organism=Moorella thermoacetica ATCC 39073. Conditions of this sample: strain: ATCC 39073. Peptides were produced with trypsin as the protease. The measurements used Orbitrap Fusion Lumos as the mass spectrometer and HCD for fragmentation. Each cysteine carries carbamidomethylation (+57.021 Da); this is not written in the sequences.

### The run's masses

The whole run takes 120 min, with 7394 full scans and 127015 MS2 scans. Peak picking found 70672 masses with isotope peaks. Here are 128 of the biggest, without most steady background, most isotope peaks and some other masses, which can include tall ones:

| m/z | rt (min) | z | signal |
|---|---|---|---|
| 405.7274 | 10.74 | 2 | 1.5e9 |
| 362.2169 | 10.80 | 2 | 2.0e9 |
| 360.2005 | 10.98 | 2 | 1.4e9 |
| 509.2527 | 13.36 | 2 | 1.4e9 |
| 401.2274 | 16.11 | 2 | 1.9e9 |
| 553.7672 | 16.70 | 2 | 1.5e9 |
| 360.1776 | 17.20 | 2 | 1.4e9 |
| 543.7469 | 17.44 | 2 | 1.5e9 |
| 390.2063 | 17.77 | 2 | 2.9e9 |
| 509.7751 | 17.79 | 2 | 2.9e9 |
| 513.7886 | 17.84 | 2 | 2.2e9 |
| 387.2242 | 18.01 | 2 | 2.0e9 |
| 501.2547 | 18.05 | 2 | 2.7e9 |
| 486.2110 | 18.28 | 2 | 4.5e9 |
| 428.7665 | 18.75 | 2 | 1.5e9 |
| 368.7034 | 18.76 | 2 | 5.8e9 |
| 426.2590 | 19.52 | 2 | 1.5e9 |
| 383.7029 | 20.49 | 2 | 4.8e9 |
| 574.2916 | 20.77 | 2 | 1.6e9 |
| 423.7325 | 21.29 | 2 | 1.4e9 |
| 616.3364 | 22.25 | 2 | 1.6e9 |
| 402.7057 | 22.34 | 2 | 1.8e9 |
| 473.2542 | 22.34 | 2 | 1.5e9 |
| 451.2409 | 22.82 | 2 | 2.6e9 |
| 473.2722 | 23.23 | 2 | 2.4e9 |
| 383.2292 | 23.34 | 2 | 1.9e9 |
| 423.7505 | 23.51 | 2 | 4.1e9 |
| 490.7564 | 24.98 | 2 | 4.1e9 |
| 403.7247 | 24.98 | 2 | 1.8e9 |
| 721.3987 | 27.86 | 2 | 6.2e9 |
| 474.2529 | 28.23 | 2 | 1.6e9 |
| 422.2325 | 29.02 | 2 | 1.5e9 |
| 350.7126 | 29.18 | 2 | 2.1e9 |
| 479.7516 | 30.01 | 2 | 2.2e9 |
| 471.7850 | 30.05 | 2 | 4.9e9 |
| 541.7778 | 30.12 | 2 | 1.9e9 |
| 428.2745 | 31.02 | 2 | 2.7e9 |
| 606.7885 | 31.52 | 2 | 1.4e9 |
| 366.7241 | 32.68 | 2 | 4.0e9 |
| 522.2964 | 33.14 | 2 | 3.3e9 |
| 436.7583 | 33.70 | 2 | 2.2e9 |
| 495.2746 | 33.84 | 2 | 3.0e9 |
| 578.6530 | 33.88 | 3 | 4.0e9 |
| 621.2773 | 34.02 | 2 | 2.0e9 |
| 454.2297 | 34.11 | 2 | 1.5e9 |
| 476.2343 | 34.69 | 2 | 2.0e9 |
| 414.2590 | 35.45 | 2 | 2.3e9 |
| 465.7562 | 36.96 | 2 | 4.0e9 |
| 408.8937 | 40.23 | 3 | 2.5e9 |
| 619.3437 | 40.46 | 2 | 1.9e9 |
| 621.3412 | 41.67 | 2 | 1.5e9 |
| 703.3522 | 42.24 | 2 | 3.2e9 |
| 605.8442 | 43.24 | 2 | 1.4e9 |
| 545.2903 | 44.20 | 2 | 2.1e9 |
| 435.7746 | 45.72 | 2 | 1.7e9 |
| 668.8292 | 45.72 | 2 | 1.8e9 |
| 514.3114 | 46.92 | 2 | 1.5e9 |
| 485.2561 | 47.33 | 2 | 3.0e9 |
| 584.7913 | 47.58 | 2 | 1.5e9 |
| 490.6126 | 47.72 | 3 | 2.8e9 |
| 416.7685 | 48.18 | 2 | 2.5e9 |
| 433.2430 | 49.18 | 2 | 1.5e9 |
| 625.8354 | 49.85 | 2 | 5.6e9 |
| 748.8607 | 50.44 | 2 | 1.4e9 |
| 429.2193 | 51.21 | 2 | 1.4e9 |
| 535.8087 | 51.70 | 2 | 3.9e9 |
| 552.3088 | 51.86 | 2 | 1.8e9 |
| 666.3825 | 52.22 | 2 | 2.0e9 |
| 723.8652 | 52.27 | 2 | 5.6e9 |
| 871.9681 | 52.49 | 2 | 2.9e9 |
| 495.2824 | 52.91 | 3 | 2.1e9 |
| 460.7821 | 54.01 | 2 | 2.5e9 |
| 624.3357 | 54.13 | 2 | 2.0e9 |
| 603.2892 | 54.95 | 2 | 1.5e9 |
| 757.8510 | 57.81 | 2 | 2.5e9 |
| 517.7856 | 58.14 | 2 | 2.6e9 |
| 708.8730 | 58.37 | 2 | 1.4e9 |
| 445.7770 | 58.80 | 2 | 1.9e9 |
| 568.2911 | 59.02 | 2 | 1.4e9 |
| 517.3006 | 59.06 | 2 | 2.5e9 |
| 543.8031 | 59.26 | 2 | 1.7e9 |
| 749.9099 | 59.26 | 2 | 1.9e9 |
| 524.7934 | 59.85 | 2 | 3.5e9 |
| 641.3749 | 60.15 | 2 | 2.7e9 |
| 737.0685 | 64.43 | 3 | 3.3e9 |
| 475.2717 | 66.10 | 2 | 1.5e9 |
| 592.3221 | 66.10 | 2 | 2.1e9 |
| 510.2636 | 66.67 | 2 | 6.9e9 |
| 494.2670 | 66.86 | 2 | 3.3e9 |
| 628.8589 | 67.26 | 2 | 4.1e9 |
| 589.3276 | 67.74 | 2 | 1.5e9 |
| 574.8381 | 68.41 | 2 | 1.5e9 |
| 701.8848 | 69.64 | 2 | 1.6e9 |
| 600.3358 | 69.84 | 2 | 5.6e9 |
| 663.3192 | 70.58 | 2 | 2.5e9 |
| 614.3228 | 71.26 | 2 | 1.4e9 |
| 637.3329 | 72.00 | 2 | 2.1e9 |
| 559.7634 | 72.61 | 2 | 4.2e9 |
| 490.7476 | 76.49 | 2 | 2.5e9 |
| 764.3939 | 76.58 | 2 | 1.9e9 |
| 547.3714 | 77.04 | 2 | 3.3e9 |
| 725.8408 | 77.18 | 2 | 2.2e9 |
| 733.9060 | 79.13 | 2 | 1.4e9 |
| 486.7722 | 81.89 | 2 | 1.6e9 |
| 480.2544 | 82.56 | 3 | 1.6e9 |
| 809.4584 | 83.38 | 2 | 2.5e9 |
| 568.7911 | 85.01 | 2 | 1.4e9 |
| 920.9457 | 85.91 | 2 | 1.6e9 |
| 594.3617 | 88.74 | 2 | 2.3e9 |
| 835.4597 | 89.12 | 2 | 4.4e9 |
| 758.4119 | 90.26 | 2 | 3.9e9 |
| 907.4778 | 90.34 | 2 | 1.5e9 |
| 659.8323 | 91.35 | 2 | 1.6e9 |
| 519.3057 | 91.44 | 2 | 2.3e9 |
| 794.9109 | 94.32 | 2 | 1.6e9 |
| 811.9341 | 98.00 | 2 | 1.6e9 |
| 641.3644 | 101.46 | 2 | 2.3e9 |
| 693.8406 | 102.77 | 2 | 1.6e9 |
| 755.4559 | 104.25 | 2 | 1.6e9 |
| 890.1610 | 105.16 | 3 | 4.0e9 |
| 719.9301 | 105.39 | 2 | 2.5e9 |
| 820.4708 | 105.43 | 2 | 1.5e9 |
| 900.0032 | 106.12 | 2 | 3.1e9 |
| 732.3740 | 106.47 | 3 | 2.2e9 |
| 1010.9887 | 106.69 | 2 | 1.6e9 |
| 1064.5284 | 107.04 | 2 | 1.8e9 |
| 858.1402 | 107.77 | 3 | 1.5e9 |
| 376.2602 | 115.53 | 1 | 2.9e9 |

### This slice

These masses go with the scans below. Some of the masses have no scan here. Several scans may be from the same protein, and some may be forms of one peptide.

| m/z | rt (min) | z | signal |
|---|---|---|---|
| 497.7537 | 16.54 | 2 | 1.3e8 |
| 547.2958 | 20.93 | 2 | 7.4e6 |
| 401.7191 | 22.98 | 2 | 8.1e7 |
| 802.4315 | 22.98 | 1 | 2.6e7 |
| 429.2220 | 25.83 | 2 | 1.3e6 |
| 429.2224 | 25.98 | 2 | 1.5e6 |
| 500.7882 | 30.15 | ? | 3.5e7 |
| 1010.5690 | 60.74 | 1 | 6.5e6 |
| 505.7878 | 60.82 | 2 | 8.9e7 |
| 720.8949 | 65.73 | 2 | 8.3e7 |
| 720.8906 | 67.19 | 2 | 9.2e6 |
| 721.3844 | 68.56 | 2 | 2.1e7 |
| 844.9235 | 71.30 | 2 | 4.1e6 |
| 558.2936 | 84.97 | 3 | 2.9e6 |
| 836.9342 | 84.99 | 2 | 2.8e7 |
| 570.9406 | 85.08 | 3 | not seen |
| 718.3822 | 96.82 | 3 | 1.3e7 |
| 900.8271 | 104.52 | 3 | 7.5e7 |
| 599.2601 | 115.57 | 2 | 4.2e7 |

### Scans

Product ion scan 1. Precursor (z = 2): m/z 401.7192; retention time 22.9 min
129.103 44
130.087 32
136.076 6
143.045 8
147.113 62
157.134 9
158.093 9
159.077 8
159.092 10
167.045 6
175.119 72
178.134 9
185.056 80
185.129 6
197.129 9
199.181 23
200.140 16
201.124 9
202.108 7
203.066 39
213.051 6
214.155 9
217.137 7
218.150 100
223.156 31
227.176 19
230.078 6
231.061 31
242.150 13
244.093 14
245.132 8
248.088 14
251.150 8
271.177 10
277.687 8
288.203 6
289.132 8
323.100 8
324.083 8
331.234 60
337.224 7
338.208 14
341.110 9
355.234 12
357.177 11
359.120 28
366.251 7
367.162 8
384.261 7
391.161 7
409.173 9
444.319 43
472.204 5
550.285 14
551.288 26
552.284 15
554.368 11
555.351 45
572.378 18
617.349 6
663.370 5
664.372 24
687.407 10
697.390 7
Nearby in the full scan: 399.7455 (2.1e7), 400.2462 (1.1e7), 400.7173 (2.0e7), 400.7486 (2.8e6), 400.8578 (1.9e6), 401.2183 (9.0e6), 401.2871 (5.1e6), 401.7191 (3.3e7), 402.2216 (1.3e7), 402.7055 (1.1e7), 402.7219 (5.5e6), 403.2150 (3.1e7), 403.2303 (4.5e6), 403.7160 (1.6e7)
Interpreted peaks: 147.113 y1, 218.150 y2, 331.234 y3, 444.319 y4, 572.378 y5, 687.407 y6, 231.061 b2, 359.120 b3, 472.204 b4, 129.103 y1-H2O, 130.087 y1-NH3, 200.140 y2-H2O, 201.124 y2-NH3, 555.351 y5-NH3, 213.051 b2-H2O, 341.110 b3-H2O, 203.066 a2, 157.134 LA-CO internal, 185.129 LA internal, 199.181 LL-CO internal, 214.155 QL-CO internal, 227.176 LL internal, 242.150 QL internal, 244.093 DQ internal, 355.234 QLL internal, 357.177 DQL internal
Peptide call: DDQLLAK (prob. 99%)

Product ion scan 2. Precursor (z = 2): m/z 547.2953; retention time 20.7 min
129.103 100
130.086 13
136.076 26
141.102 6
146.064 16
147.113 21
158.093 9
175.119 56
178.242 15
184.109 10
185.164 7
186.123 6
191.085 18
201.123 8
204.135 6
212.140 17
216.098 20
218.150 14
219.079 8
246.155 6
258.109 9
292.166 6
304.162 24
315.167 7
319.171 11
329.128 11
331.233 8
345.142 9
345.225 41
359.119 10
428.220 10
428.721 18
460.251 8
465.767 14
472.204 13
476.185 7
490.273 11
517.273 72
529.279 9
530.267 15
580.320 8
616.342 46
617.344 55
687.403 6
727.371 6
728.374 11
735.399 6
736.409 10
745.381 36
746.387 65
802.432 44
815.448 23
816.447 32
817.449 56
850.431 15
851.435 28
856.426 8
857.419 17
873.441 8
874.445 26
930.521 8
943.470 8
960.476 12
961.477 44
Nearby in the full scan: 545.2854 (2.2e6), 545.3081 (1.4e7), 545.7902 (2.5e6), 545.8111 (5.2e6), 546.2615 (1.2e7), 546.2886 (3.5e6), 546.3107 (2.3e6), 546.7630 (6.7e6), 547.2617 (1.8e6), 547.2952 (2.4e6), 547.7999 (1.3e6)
Compared with scan 1, the neutral mass is about 291.15 Da heavier. Recurring here: scan 1's y1, y2, y3 and y6.
Interpreted peaks: 147.113 y1, 218.150 y2, 331.233 y3, 687.403 y6, 802.432 y7, 930.521 y8, 465.767 y8++, 292.166 b2, 129.103 y1-H2O, 130.086 y1-NH3, 201.123 y2-NH3, 136.076 Imm-Y
Peptide call: YKDDQLLAK (prob. 90%)

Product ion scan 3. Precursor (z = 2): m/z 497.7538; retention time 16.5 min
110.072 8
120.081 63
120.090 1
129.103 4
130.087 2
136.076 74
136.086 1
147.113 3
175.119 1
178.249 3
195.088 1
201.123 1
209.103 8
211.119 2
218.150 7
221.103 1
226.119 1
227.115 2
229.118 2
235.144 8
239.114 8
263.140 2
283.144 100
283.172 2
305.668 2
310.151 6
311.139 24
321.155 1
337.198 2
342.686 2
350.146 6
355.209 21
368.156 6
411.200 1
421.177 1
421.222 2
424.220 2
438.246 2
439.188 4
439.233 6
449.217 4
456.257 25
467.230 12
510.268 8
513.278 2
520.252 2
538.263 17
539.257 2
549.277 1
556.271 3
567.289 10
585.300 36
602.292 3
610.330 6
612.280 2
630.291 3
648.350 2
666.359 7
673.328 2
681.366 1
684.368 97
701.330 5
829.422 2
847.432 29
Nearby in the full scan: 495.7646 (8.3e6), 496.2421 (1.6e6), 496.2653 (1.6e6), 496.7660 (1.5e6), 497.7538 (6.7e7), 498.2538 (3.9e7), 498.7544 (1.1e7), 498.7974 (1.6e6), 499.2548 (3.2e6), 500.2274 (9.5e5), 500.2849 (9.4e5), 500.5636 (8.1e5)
Interpreted peaks: 147.113 y1, 218.150 y2, 355.209 y3, 456.257 y4, 585.300 y5, 684.368 y6, 342.686 y6++, 847.432 y7, 424.220 y7++, 311.139 b2, 129.103 y1-H2O, 130.087 y1-NH3, 201.123 y2-NH3, 337.198 y3-H2O, 438.246 y4-H2O, 439.233 y4-NH3, 567.289 y5-H2O, 666.359 y6-H2O, 829.422 y7-H2O, 283.144 a2, 209.103 HA internal, 211.119 TH-CO internal, 221.103 TH-H2O internal, 229.118 VE internal, 235.144 YV-CO internal, 239.114 TH internal, 263.140 YV internal, 310.151 THA internal, 350.146 ETH-H2O internal, 368.156 ETH internal, 110.072 Imm-H, 120.081 Imm-F, 136.076 Imm-Y
Peptide call: FYVETHAK (prob. 99%)

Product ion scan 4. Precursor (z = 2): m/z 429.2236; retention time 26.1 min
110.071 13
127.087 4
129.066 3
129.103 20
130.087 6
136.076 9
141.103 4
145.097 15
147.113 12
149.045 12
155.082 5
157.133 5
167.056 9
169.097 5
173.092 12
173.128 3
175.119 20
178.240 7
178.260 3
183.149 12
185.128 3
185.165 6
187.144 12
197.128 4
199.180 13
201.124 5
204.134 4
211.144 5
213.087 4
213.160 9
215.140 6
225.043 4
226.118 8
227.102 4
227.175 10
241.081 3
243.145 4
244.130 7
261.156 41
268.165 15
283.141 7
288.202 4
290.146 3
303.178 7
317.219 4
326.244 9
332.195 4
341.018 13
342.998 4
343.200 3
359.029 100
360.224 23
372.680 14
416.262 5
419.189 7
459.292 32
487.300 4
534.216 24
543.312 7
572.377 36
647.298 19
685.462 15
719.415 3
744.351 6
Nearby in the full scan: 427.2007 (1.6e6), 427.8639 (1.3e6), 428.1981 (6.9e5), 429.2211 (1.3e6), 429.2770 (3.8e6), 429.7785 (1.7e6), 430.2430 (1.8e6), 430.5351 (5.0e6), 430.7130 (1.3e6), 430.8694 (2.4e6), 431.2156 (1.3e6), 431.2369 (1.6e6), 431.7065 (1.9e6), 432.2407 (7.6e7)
Interpreted peaks: 175.119 y1, 290.146 y2, 419.189 y3, 534.216 y4, 647.298 y5, 744.351 y6, 372.680 y6++, 211.144 b2, 183.149 a2
Peptide call: LPLN[Deamidated]EDR (prob. 99%)

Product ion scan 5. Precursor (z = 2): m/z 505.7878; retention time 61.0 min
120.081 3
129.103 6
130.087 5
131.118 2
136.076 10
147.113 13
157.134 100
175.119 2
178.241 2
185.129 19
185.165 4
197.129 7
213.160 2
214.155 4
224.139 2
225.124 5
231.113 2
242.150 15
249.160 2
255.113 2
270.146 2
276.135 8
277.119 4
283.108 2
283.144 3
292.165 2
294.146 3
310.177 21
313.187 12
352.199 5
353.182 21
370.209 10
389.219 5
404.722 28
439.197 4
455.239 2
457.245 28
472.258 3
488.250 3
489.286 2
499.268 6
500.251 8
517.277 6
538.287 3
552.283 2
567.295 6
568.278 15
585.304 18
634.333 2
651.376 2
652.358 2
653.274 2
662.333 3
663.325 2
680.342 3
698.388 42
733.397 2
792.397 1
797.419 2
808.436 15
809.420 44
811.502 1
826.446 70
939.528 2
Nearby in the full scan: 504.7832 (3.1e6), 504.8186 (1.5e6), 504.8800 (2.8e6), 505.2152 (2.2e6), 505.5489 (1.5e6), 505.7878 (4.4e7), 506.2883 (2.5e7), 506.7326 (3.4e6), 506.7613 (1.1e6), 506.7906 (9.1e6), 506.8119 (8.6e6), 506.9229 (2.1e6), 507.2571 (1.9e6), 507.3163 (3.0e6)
Interpreted peaks: 147.113 y1, 310.177 y2, 457.245 y3, 585.304 y4, 698.388 y5, 826.446 y6, 939.528 y7, 185.129 b2, 313.187 b3, 129.103 y1-H2O, 130.087 y1-NH3, 292.165 y2-H2O, 567.295 y4-H2O, 568.278 y4-NH3, 809.420 y6-NH3, 157.134 a2, 214.155 IQ-CO internal, 242.150 IQ internal, 276.135 QF internal, 370.209 QLQ internal, 389.219 LQF internal, 439.197 QFY internal, 517.277 QLQF internal, 552.283 LQFY internal, 120.081 Imm-F, 136.076 Imm-Y
Peptide call: AIQLQFYK (prob. 99%)

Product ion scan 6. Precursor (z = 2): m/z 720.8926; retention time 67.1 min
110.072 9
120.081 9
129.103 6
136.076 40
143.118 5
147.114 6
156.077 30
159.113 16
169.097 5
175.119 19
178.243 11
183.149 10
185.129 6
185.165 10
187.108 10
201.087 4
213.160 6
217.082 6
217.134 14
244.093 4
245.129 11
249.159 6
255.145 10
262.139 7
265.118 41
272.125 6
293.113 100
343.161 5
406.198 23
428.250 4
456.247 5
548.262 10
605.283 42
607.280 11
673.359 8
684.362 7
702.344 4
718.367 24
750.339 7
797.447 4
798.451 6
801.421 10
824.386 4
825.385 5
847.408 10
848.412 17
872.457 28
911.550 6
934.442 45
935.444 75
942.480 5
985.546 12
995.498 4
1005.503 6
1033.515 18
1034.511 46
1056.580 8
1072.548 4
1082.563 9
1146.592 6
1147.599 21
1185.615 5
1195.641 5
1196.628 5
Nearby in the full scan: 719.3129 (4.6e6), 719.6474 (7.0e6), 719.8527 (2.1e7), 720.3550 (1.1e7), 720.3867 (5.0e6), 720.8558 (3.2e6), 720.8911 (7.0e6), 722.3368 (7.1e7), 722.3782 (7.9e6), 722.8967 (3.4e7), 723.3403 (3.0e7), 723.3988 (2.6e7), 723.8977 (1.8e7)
Interpreted peaks: 175.119 y1, 673.359 y7, 801.421 y8, 872.457 y9, 985.546 y10, 1056.580 y11, 1185.615 y12, 185.129 b2, 456.247 b5, 1195.641 b13, 428.250 a5
Peptide call: LAAEAIAQAEGAVAR (prob. 90%)
Another precursor seems to contribute: YEIVSELGGGGMAR [z=2] - 293.113 b2, 406.198 b3, 548.262 y6, 605.283 y7, 718.367 y8, 847.408 y9, 934.442 y10, 1033.515 y11, 1146.592 y12

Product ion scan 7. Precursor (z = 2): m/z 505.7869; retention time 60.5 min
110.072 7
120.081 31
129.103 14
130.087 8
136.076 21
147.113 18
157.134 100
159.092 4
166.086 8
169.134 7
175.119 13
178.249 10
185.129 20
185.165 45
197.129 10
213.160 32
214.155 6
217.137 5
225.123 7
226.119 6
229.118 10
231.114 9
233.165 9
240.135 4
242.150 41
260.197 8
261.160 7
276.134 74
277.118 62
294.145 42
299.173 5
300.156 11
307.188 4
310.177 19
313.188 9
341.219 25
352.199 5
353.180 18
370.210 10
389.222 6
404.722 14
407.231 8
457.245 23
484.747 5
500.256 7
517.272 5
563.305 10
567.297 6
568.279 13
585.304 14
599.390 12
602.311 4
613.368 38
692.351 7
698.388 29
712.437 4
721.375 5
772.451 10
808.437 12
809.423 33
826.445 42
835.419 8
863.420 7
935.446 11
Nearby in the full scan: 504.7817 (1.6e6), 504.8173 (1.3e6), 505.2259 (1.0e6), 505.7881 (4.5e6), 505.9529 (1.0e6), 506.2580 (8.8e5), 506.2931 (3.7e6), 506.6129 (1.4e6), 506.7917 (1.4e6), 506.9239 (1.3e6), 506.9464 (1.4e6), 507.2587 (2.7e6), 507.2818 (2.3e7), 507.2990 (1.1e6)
Same precursor as scan 5. Recurring here: scan 5's b2, b3, y1, y2, y3, y4, y5 and y6.
Interpreted peaks: 147.113 y1, 310.177 y2, 457.245 y3, 585.304 y4, 698.388 y5, 826.445 y6, 185.129 b2, 313.188 b3, 129.103 y1-H2O, 130.087 y1-NH3, 567.297 y4-H2O, 568.279 y4-NH3, 809.423 y6-NH3, 157.134 a2, 370.210 QLQ internal, 389.222 LQF internal, 120.081 Imm-F, 136.076 Imm-Y
Peptide call: AIQLQFYK (prob. 99%)

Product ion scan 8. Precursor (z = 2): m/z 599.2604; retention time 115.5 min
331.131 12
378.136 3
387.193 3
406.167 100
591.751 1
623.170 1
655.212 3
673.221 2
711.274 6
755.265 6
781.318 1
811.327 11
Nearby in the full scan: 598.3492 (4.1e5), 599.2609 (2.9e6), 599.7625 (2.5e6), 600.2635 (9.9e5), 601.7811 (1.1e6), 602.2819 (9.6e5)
Interpreted peaks: nothing assigned
Peptide call: unknown

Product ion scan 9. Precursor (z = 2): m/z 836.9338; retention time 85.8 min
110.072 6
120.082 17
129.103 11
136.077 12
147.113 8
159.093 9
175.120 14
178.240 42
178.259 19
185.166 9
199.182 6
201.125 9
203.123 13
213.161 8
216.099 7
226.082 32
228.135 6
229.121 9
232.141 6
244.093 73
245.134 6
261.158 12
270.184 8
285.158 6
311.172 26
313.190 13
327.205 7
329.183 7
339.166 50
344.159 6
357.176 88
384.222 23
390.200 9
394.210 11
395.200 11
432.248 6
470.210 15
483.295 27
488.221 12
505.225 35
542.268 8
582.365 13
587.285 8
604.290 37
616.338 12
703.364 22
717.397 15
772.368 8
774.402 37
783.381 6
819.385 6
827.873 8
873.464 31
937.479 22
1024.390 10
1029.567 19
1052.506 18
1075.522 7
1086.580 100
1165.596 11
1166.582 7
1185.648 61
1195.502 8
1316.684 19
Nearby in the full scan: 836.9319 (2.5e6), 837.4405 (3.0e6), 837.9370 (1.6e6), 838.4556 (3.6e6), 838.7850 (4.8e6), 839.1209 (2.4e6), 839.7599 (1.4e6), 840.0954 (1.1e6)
Interpreted peaks: 147.113 y1, 261.158 y2, 390.200 y3, 505.225 y4, 604.290 y5, 703.364 y6, 774.402 y7, 873.464 y8, 1029.567 y10, 1086.580 y11, 1185.648 y12, 1316.684 y13, 244.093 b2, 357.176 b3, 488.221 b4, 587.285 b5, 129.103 y1-H2O, 226.082 b2-H2O, 339.166 b3-H2O, 470.210 b4-H2O, 783.381 b8-NH3, 216.099 a2, 329.183 a3, 228.135 NL internal, 245.134 LM internal, 270.184 VVA internal, 327.205 GVVA internal
Peptide call: ENLMVGGVVAVVDENK (prob. 99%)
Another precursor seems to contribute: TAMSHGYEM[Oxidation]IGFLDGYTGVVEGR [z=3] - 175.120 y1, 232.141 y2, 616.338 y6, 937.479 y9, 1024.390 b9, 1052.506 y10

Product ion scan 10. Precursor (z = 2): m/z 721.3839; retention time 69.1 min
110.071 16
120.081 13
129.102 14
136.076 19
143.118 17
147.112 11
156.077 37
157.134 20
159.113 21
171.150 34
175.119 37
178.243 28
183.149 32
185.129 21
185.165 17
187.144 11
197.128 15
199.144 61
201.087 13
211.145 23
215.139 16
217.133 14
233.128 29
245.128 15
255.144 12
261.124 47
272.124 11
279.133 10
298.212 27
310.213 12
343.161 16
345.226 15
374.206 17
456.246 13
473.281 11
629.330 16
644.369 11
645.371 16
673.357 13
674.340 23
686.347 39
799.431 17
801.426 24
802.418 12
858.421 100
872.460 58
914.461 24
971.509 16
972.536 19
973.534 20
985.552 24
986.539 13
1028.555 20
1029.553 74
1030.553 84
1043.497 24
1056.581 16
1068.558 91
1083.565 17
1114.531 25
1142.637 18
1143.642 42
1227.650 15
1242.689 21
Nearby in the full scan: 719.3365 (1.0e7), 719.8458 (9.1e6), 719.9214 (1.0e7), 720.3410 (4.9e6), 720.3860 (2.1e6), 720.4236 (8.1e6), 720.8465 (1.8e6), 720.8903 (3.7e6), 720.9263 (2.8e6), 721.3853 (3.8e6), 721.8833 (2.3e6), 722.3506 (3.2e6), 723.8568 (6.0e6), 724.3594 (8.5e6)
Interpreted peaks: 175.119 y1, 345.226 y3, 473.281 y5, 673.357 y7, 801.426 y8, 872.460 y9, 985.552 y10, 1056.581 y11, 185.129 b2, 456.246 b5, 157.134 a2
Peptide call: LAAEAIAQAEGAVAR via the M+1 peak (prob. 50%) or YPIPIPSPEEATK (prob. 20%)

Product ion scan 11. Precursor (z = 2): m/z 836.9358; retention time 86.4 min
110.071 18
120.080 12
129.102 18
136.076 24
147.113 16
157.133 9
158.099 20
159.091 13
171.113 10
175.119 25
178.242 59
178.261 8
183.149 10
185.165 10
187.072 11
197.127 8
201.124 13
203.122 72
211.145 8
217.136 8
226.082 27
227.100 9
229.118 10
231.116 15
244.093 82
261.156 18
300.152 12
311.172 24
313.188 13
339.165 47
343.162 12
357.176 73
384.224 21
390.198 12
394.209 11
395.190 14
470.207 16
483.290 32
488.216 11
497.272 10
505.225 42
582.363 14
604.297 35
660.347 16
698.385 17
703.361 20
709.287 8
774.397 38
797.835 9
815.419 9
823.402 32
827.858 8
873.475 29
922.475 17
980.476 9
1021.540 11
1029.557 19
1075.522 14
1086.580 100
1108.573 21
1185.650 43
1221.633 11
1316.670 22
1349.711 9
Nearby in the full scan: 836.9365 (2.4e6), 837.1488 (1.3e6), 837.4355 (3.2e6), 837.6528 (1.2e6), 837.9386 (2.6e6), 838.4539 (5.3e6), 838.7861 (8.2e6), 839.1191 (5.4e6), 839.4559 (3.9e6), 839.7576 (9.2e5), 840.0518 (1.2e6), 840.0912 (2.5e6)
The same precursor as scan 9. The peaks in common include that scan's y4, y5, y6, y7, y8, y10, y11 and y12.
Interpreted peaks: 147.113 y1, 261.156 y2, 390.198 y3, 505.225 y4, 604.297 y5, 703.361 y6, 774.397 y7, 873.475 y8, 1029.557 y10, 1086.580 y11, 1185.650 y12, 244.093 b2, 357.176 b3, 488.216 b4, 129.102 y1-H2O, 226.082 b2-H2O, 339.165 b3-H2O, 470.207 b4-H2O, 171.113 VA internal, 203.122 MV-CO internal, 231.116 MV internal, 313.188 VGGV internal
Peptide call: ENLMVGGVVAVVDENK (prob. 99%)

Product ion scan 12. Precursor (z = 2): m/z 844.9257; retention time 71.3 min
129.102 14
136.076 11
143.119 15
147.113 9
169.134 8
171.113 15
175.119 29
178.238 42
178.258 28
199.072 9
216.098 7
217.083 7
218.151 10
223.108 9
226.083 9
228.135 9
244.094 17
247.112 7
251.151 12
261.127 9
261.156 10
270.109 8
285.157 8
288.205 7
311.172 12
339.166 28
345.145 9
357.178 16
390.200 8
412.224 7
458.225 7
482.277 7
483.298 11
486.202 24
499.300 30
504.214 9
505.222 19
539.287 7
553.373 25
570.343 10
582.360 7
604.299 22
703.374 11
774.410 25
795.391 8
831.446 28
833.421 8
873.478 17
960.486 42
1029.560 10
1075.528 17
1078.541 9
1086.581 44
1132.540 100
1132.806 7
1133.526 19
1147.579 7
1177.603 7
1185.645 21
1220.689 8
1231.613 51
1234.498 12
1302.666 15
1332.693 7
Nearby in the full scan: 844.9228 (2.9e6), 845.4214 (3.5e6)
Relative to scan 11, this peptide measures about 15.98 Da heavier. The peaks in common include scan 11's y4, y5, y6, y7, y8, y10, y11 and y12.
Interpreted peaks: 147.113 y1, 261.156 y2, 390.200 y3, 505.222 y4, 604.299 y5, 703.374 y6, 774.410 y7, 873.478 y8, 1029.560 y10, 1086.581 y11, 1185.645 y12, 1332.693 y13, 244.094 b2, 357.178 b3, 504.214 b4, 129.102 y1-H2O, 226.083 b2-H2O, 339.166 b3-H2O, 486.202 b4-H2O, 539.287 b5-CH4SO, 216.098 a2
Peptide call: ENLM[Oxidation]VGGVVAVVDENK (prob. 90%)

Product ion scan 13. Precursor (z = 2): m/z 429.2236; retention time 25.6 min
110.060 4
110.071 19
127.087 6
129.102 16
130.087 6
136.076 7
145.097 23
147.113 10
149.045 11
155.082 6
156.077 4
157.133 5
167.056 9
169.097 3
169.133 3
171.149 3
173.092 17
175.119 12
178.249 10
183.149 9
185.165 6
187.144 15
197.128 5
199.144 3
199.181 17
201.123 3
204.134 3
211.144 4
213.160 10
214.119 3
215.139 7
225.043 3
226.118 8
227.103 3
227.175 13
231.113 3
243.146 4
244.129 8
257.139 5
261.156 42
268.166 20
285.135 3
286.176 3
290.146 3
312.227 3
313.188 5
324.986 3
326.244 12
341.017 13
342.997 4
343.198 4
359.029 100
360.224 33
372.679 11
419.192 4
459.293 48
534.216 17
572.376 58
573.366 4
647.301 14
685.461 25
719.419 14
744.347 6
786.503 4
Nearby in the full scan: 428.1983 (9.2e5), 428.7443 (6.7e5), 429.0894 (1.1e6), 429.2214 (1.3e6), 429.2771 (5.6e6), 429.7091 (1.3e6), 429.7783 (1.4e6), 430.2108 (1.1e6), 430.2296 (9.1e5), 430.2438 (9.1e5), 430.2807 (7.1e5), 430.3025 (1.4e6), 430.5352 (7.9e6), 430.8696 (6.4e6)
The same precursor as scan 4 and at about the same time. The peaks in common include that scan's b2, y1, y2, y3, y4, y5, y6 and y6++.
Interpreted peaks: 175.119 y1, 290.146 y2, 419.192 y3, 534.216 y4, 647.301 y5, 744.347 y6, 372.679 y6++, 211.144 b2, 183.149 a2
Peptide call: LPLN[Deamidated]EDR (prob. 90%)

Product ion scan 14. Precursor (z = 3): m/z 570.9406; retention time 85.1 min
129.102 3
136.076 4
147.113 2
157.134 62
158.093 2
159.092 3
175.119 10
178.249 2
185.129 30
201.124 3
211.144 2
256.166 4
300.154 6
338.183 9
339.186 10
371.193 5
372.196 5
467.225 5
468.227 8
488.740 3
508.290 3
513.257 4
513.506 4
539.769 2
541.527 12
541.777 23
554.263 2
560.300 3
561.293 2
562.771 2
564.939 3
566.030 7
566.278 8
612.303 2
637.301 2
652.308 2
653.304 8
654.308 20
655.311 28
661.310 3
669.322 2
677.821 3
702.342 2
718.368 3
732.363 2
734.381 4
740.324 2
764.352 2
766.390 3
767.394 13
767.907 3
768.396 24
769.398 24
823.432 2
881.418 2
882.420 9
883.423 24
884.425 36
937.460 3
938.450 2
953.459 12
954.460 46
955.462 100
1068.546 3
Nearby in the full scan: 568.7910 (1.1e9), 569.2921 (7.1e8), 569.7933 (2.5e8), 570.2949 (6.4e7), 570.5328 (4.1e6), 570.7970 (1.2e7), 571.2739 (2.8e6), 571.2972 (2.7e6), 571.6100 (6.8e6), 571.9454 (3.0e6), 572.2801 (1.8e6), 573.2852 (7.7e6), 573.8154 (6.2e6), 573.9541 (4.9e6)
Interpreted peaks: nothing assigned
Peptide call: unassigned

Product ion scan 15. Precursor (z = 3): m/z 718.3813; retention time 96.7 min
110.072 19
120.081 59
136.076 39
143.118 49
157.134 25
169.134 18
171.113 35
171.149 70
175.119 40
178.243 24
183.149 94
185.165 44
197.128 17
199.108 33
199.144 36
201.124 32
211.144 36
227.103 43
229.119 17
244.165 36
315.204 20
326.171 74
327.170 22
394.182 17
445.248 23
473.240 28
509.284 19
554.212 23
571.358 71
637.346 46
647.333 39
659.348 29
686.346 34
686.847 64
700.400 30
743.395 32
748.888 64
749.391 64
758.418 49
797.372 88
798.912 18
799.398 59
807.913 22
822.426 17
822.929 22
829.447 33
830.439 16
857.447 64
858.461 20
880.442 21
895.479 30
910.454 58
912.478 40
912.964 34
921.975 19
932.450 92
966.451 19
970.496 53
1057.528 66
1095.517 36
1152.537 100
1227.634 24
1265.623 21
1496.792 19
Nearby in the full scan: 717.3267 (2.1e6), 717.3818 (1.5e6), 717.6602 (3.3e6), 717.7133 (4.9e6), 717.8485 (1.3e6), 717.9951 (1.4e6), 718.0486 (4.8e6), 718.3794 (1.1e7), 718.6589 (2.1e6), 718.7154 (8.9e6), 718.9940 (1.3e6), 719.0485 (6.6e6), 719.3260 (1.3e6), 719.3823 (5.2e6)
Interpreted peaks: 244.165 y2, 315.204 y3, 509.284 y5, 637.346 y7, 797.372 y8, 910.454 y9, 1057.528 y10, 1227.634 y12, 1496.792 y15, 748.888 y15++, 822.426 y16++, 157.134 a2, 326.171 PID internal, 473.240 PIDF internal, 110.072 Imm-H, 120.081 Imm-F, 749.391 y15++ M+1, 822.929 y16++ M+1
Peptide call: LAPIDFPTAGIFLCGAGHAPK (prob. 99%)

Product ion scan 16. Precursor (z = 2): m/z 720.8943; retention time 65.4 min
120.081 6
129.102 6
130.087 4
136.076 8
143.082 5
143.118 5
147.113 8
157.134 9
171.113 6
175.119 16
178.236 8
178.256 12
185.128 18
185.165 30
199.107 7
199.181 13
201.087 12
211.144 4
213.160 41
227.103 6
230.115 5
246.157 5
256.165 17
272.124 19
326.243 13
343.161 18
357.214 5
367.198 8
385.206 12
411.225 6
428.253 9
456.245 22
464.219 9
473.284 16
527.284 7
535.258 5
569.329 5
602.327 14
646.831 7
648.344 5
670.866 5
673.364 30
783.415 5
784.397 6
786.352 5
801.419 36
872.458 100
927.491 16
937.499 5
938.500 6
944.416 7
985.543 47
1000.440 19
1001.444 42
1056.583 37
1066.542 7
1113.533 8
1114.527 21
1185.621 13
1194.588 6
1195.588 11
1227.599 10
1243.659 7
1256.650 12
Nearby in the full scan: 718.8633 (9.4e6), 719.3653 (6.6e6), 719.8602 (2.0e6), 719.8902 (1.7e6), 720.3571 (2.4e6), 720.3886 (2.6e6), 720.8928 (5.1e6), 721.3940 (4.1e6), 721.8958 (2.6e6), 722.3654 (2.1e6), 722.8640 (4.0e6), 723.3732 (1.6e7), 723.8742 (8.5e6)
The same precursor as scan 6, but 2 min earlier. The peaks in common include scan 6's b5, y1, y7, y8, y9, y10, y11 and y12.
Interpreted peaks: 175.119 y1, 246.157 y2, 473.284 y5, 602.327 y6, 673.364 y7, 801.419 y8, 872.458 y9, 985.543 y10, 1056.583 y11, 1185.621 y12, 1256.650 y13, 185.128 b2, 256.165 b3, 385.206 b4, 456.245 b5, 569.329 b6, 783.415 y8-H2O, 784.397 y8-NH3, 367.198 b4-H2O, 157.134 a2, 357.214 a4, 428.253 a5, 143.082 AA internal, 143.118 AV-CO internal, 171.113 AV internal, 201.087 AE internal, 272.124 AAE internal, 343.161 AAEA internal
Peptide call: LAAEAIAQAEGAVAR (prob. 99%)

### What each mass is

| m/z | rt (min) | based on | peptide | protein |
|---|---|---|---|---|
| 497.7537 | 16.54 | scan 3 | FYVETHAK | 4Fe-4S ferredoxin, iron-sulfur binding protein (Q2RJ81) |
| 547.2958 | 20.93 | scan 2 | YKDDQLLAK | 4Fe-4S ferredoxin, iron-sulfur binding protein (Q2RJ81) |
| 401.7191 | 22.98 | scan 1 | DDQLLAK | 4Fe-4S ferredoxin, iron-sulfur binding protein (Q2RJ81) |
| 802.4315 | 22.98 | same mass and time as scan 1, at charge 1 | DDQLLAK | 4Fe-4S ferredoxin, iron-sulfur binding protein (Q2RJ81) |
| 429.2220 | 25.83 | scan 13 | LPLN[Deamidated]EDR | 4Fe-4S ferredoxin, iron-sulfur binding protein (Q2RJ81) |
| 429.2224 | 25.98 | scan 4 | LPLN[Deamidated]EDR | 4Fe-4S ferredoxin, iron-sulfur binding protein (Q2RJ81) |
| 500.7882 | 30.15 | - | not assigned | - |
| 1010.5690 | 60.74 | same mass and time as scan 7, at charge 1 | AIQLQFYK | 4Fe-4S ferredoxin, iron-sulfur binding protein (Q2RJ81) |
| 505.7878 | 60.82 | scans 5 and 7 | AIQLQFYK | 4Fe-4S ferredoxin, iron-sulfur binding protein (Q2RJ81) |
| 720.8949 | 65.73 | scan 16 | LAAEAIAQAEGAVAR | 4Fe-4S ferredoxin, iron-sulfur binding protein (Q2RJ81) |
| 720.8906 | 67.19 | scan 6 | LAAEAIAQAEGAVAR | 4Fe-4S ferredoxin, iron-sulfur binding protein (Q2RJ81) |
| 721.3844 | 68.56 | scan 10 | LAAEAIAQAEGAVAR via the M+1 peak (uncertain) | 4Fe-4S ferredoxin, iron-sulfur binding protein (Q2RJ81), if the peptide is right |
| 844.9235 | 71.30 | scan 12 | ENLM[Oxidation]VGGVVAVVDENK | 4Fe-4S ferredoxin, iron-sulfur binding protein (Q2RJ81) |
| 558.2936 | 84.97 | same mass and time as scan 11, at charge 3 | ENLMVGGVVAVVDENK | 4Fe-4S ferredoxin, iron-sulfur binding protein (Q2RJ81) |
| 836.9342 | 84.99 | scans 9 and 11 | ENLMVGGVVAVVDENK | 4Fe-4S ferredoxin, iron-sulfur binding protein (Q2RJ81) |
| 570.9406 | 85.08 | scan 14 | not assigned | - |
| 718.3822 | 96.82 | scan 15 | LAPIDFPTAGIFLCGAGHAPK | 4Fe-4S ferredoxin, iron-sulfur binding protein (Q2RJ81) |
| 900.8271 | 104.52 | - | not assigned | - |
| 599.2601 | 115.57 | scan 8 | not assigned | - |

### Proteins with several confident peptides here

- Scans 1, 2, 3, 4, 5, 6, 7, 9, 11, 12, 13, 15 and 16: 8 peptides of 4Fe-4S ferredoxin, iron-sulfur binding protein (Moth_1194, Q2RJ81). These scans cover residues 1347-1397, 1405-1420 and 1465-1479 of its 1487 residues. Scan 10 may belong here too.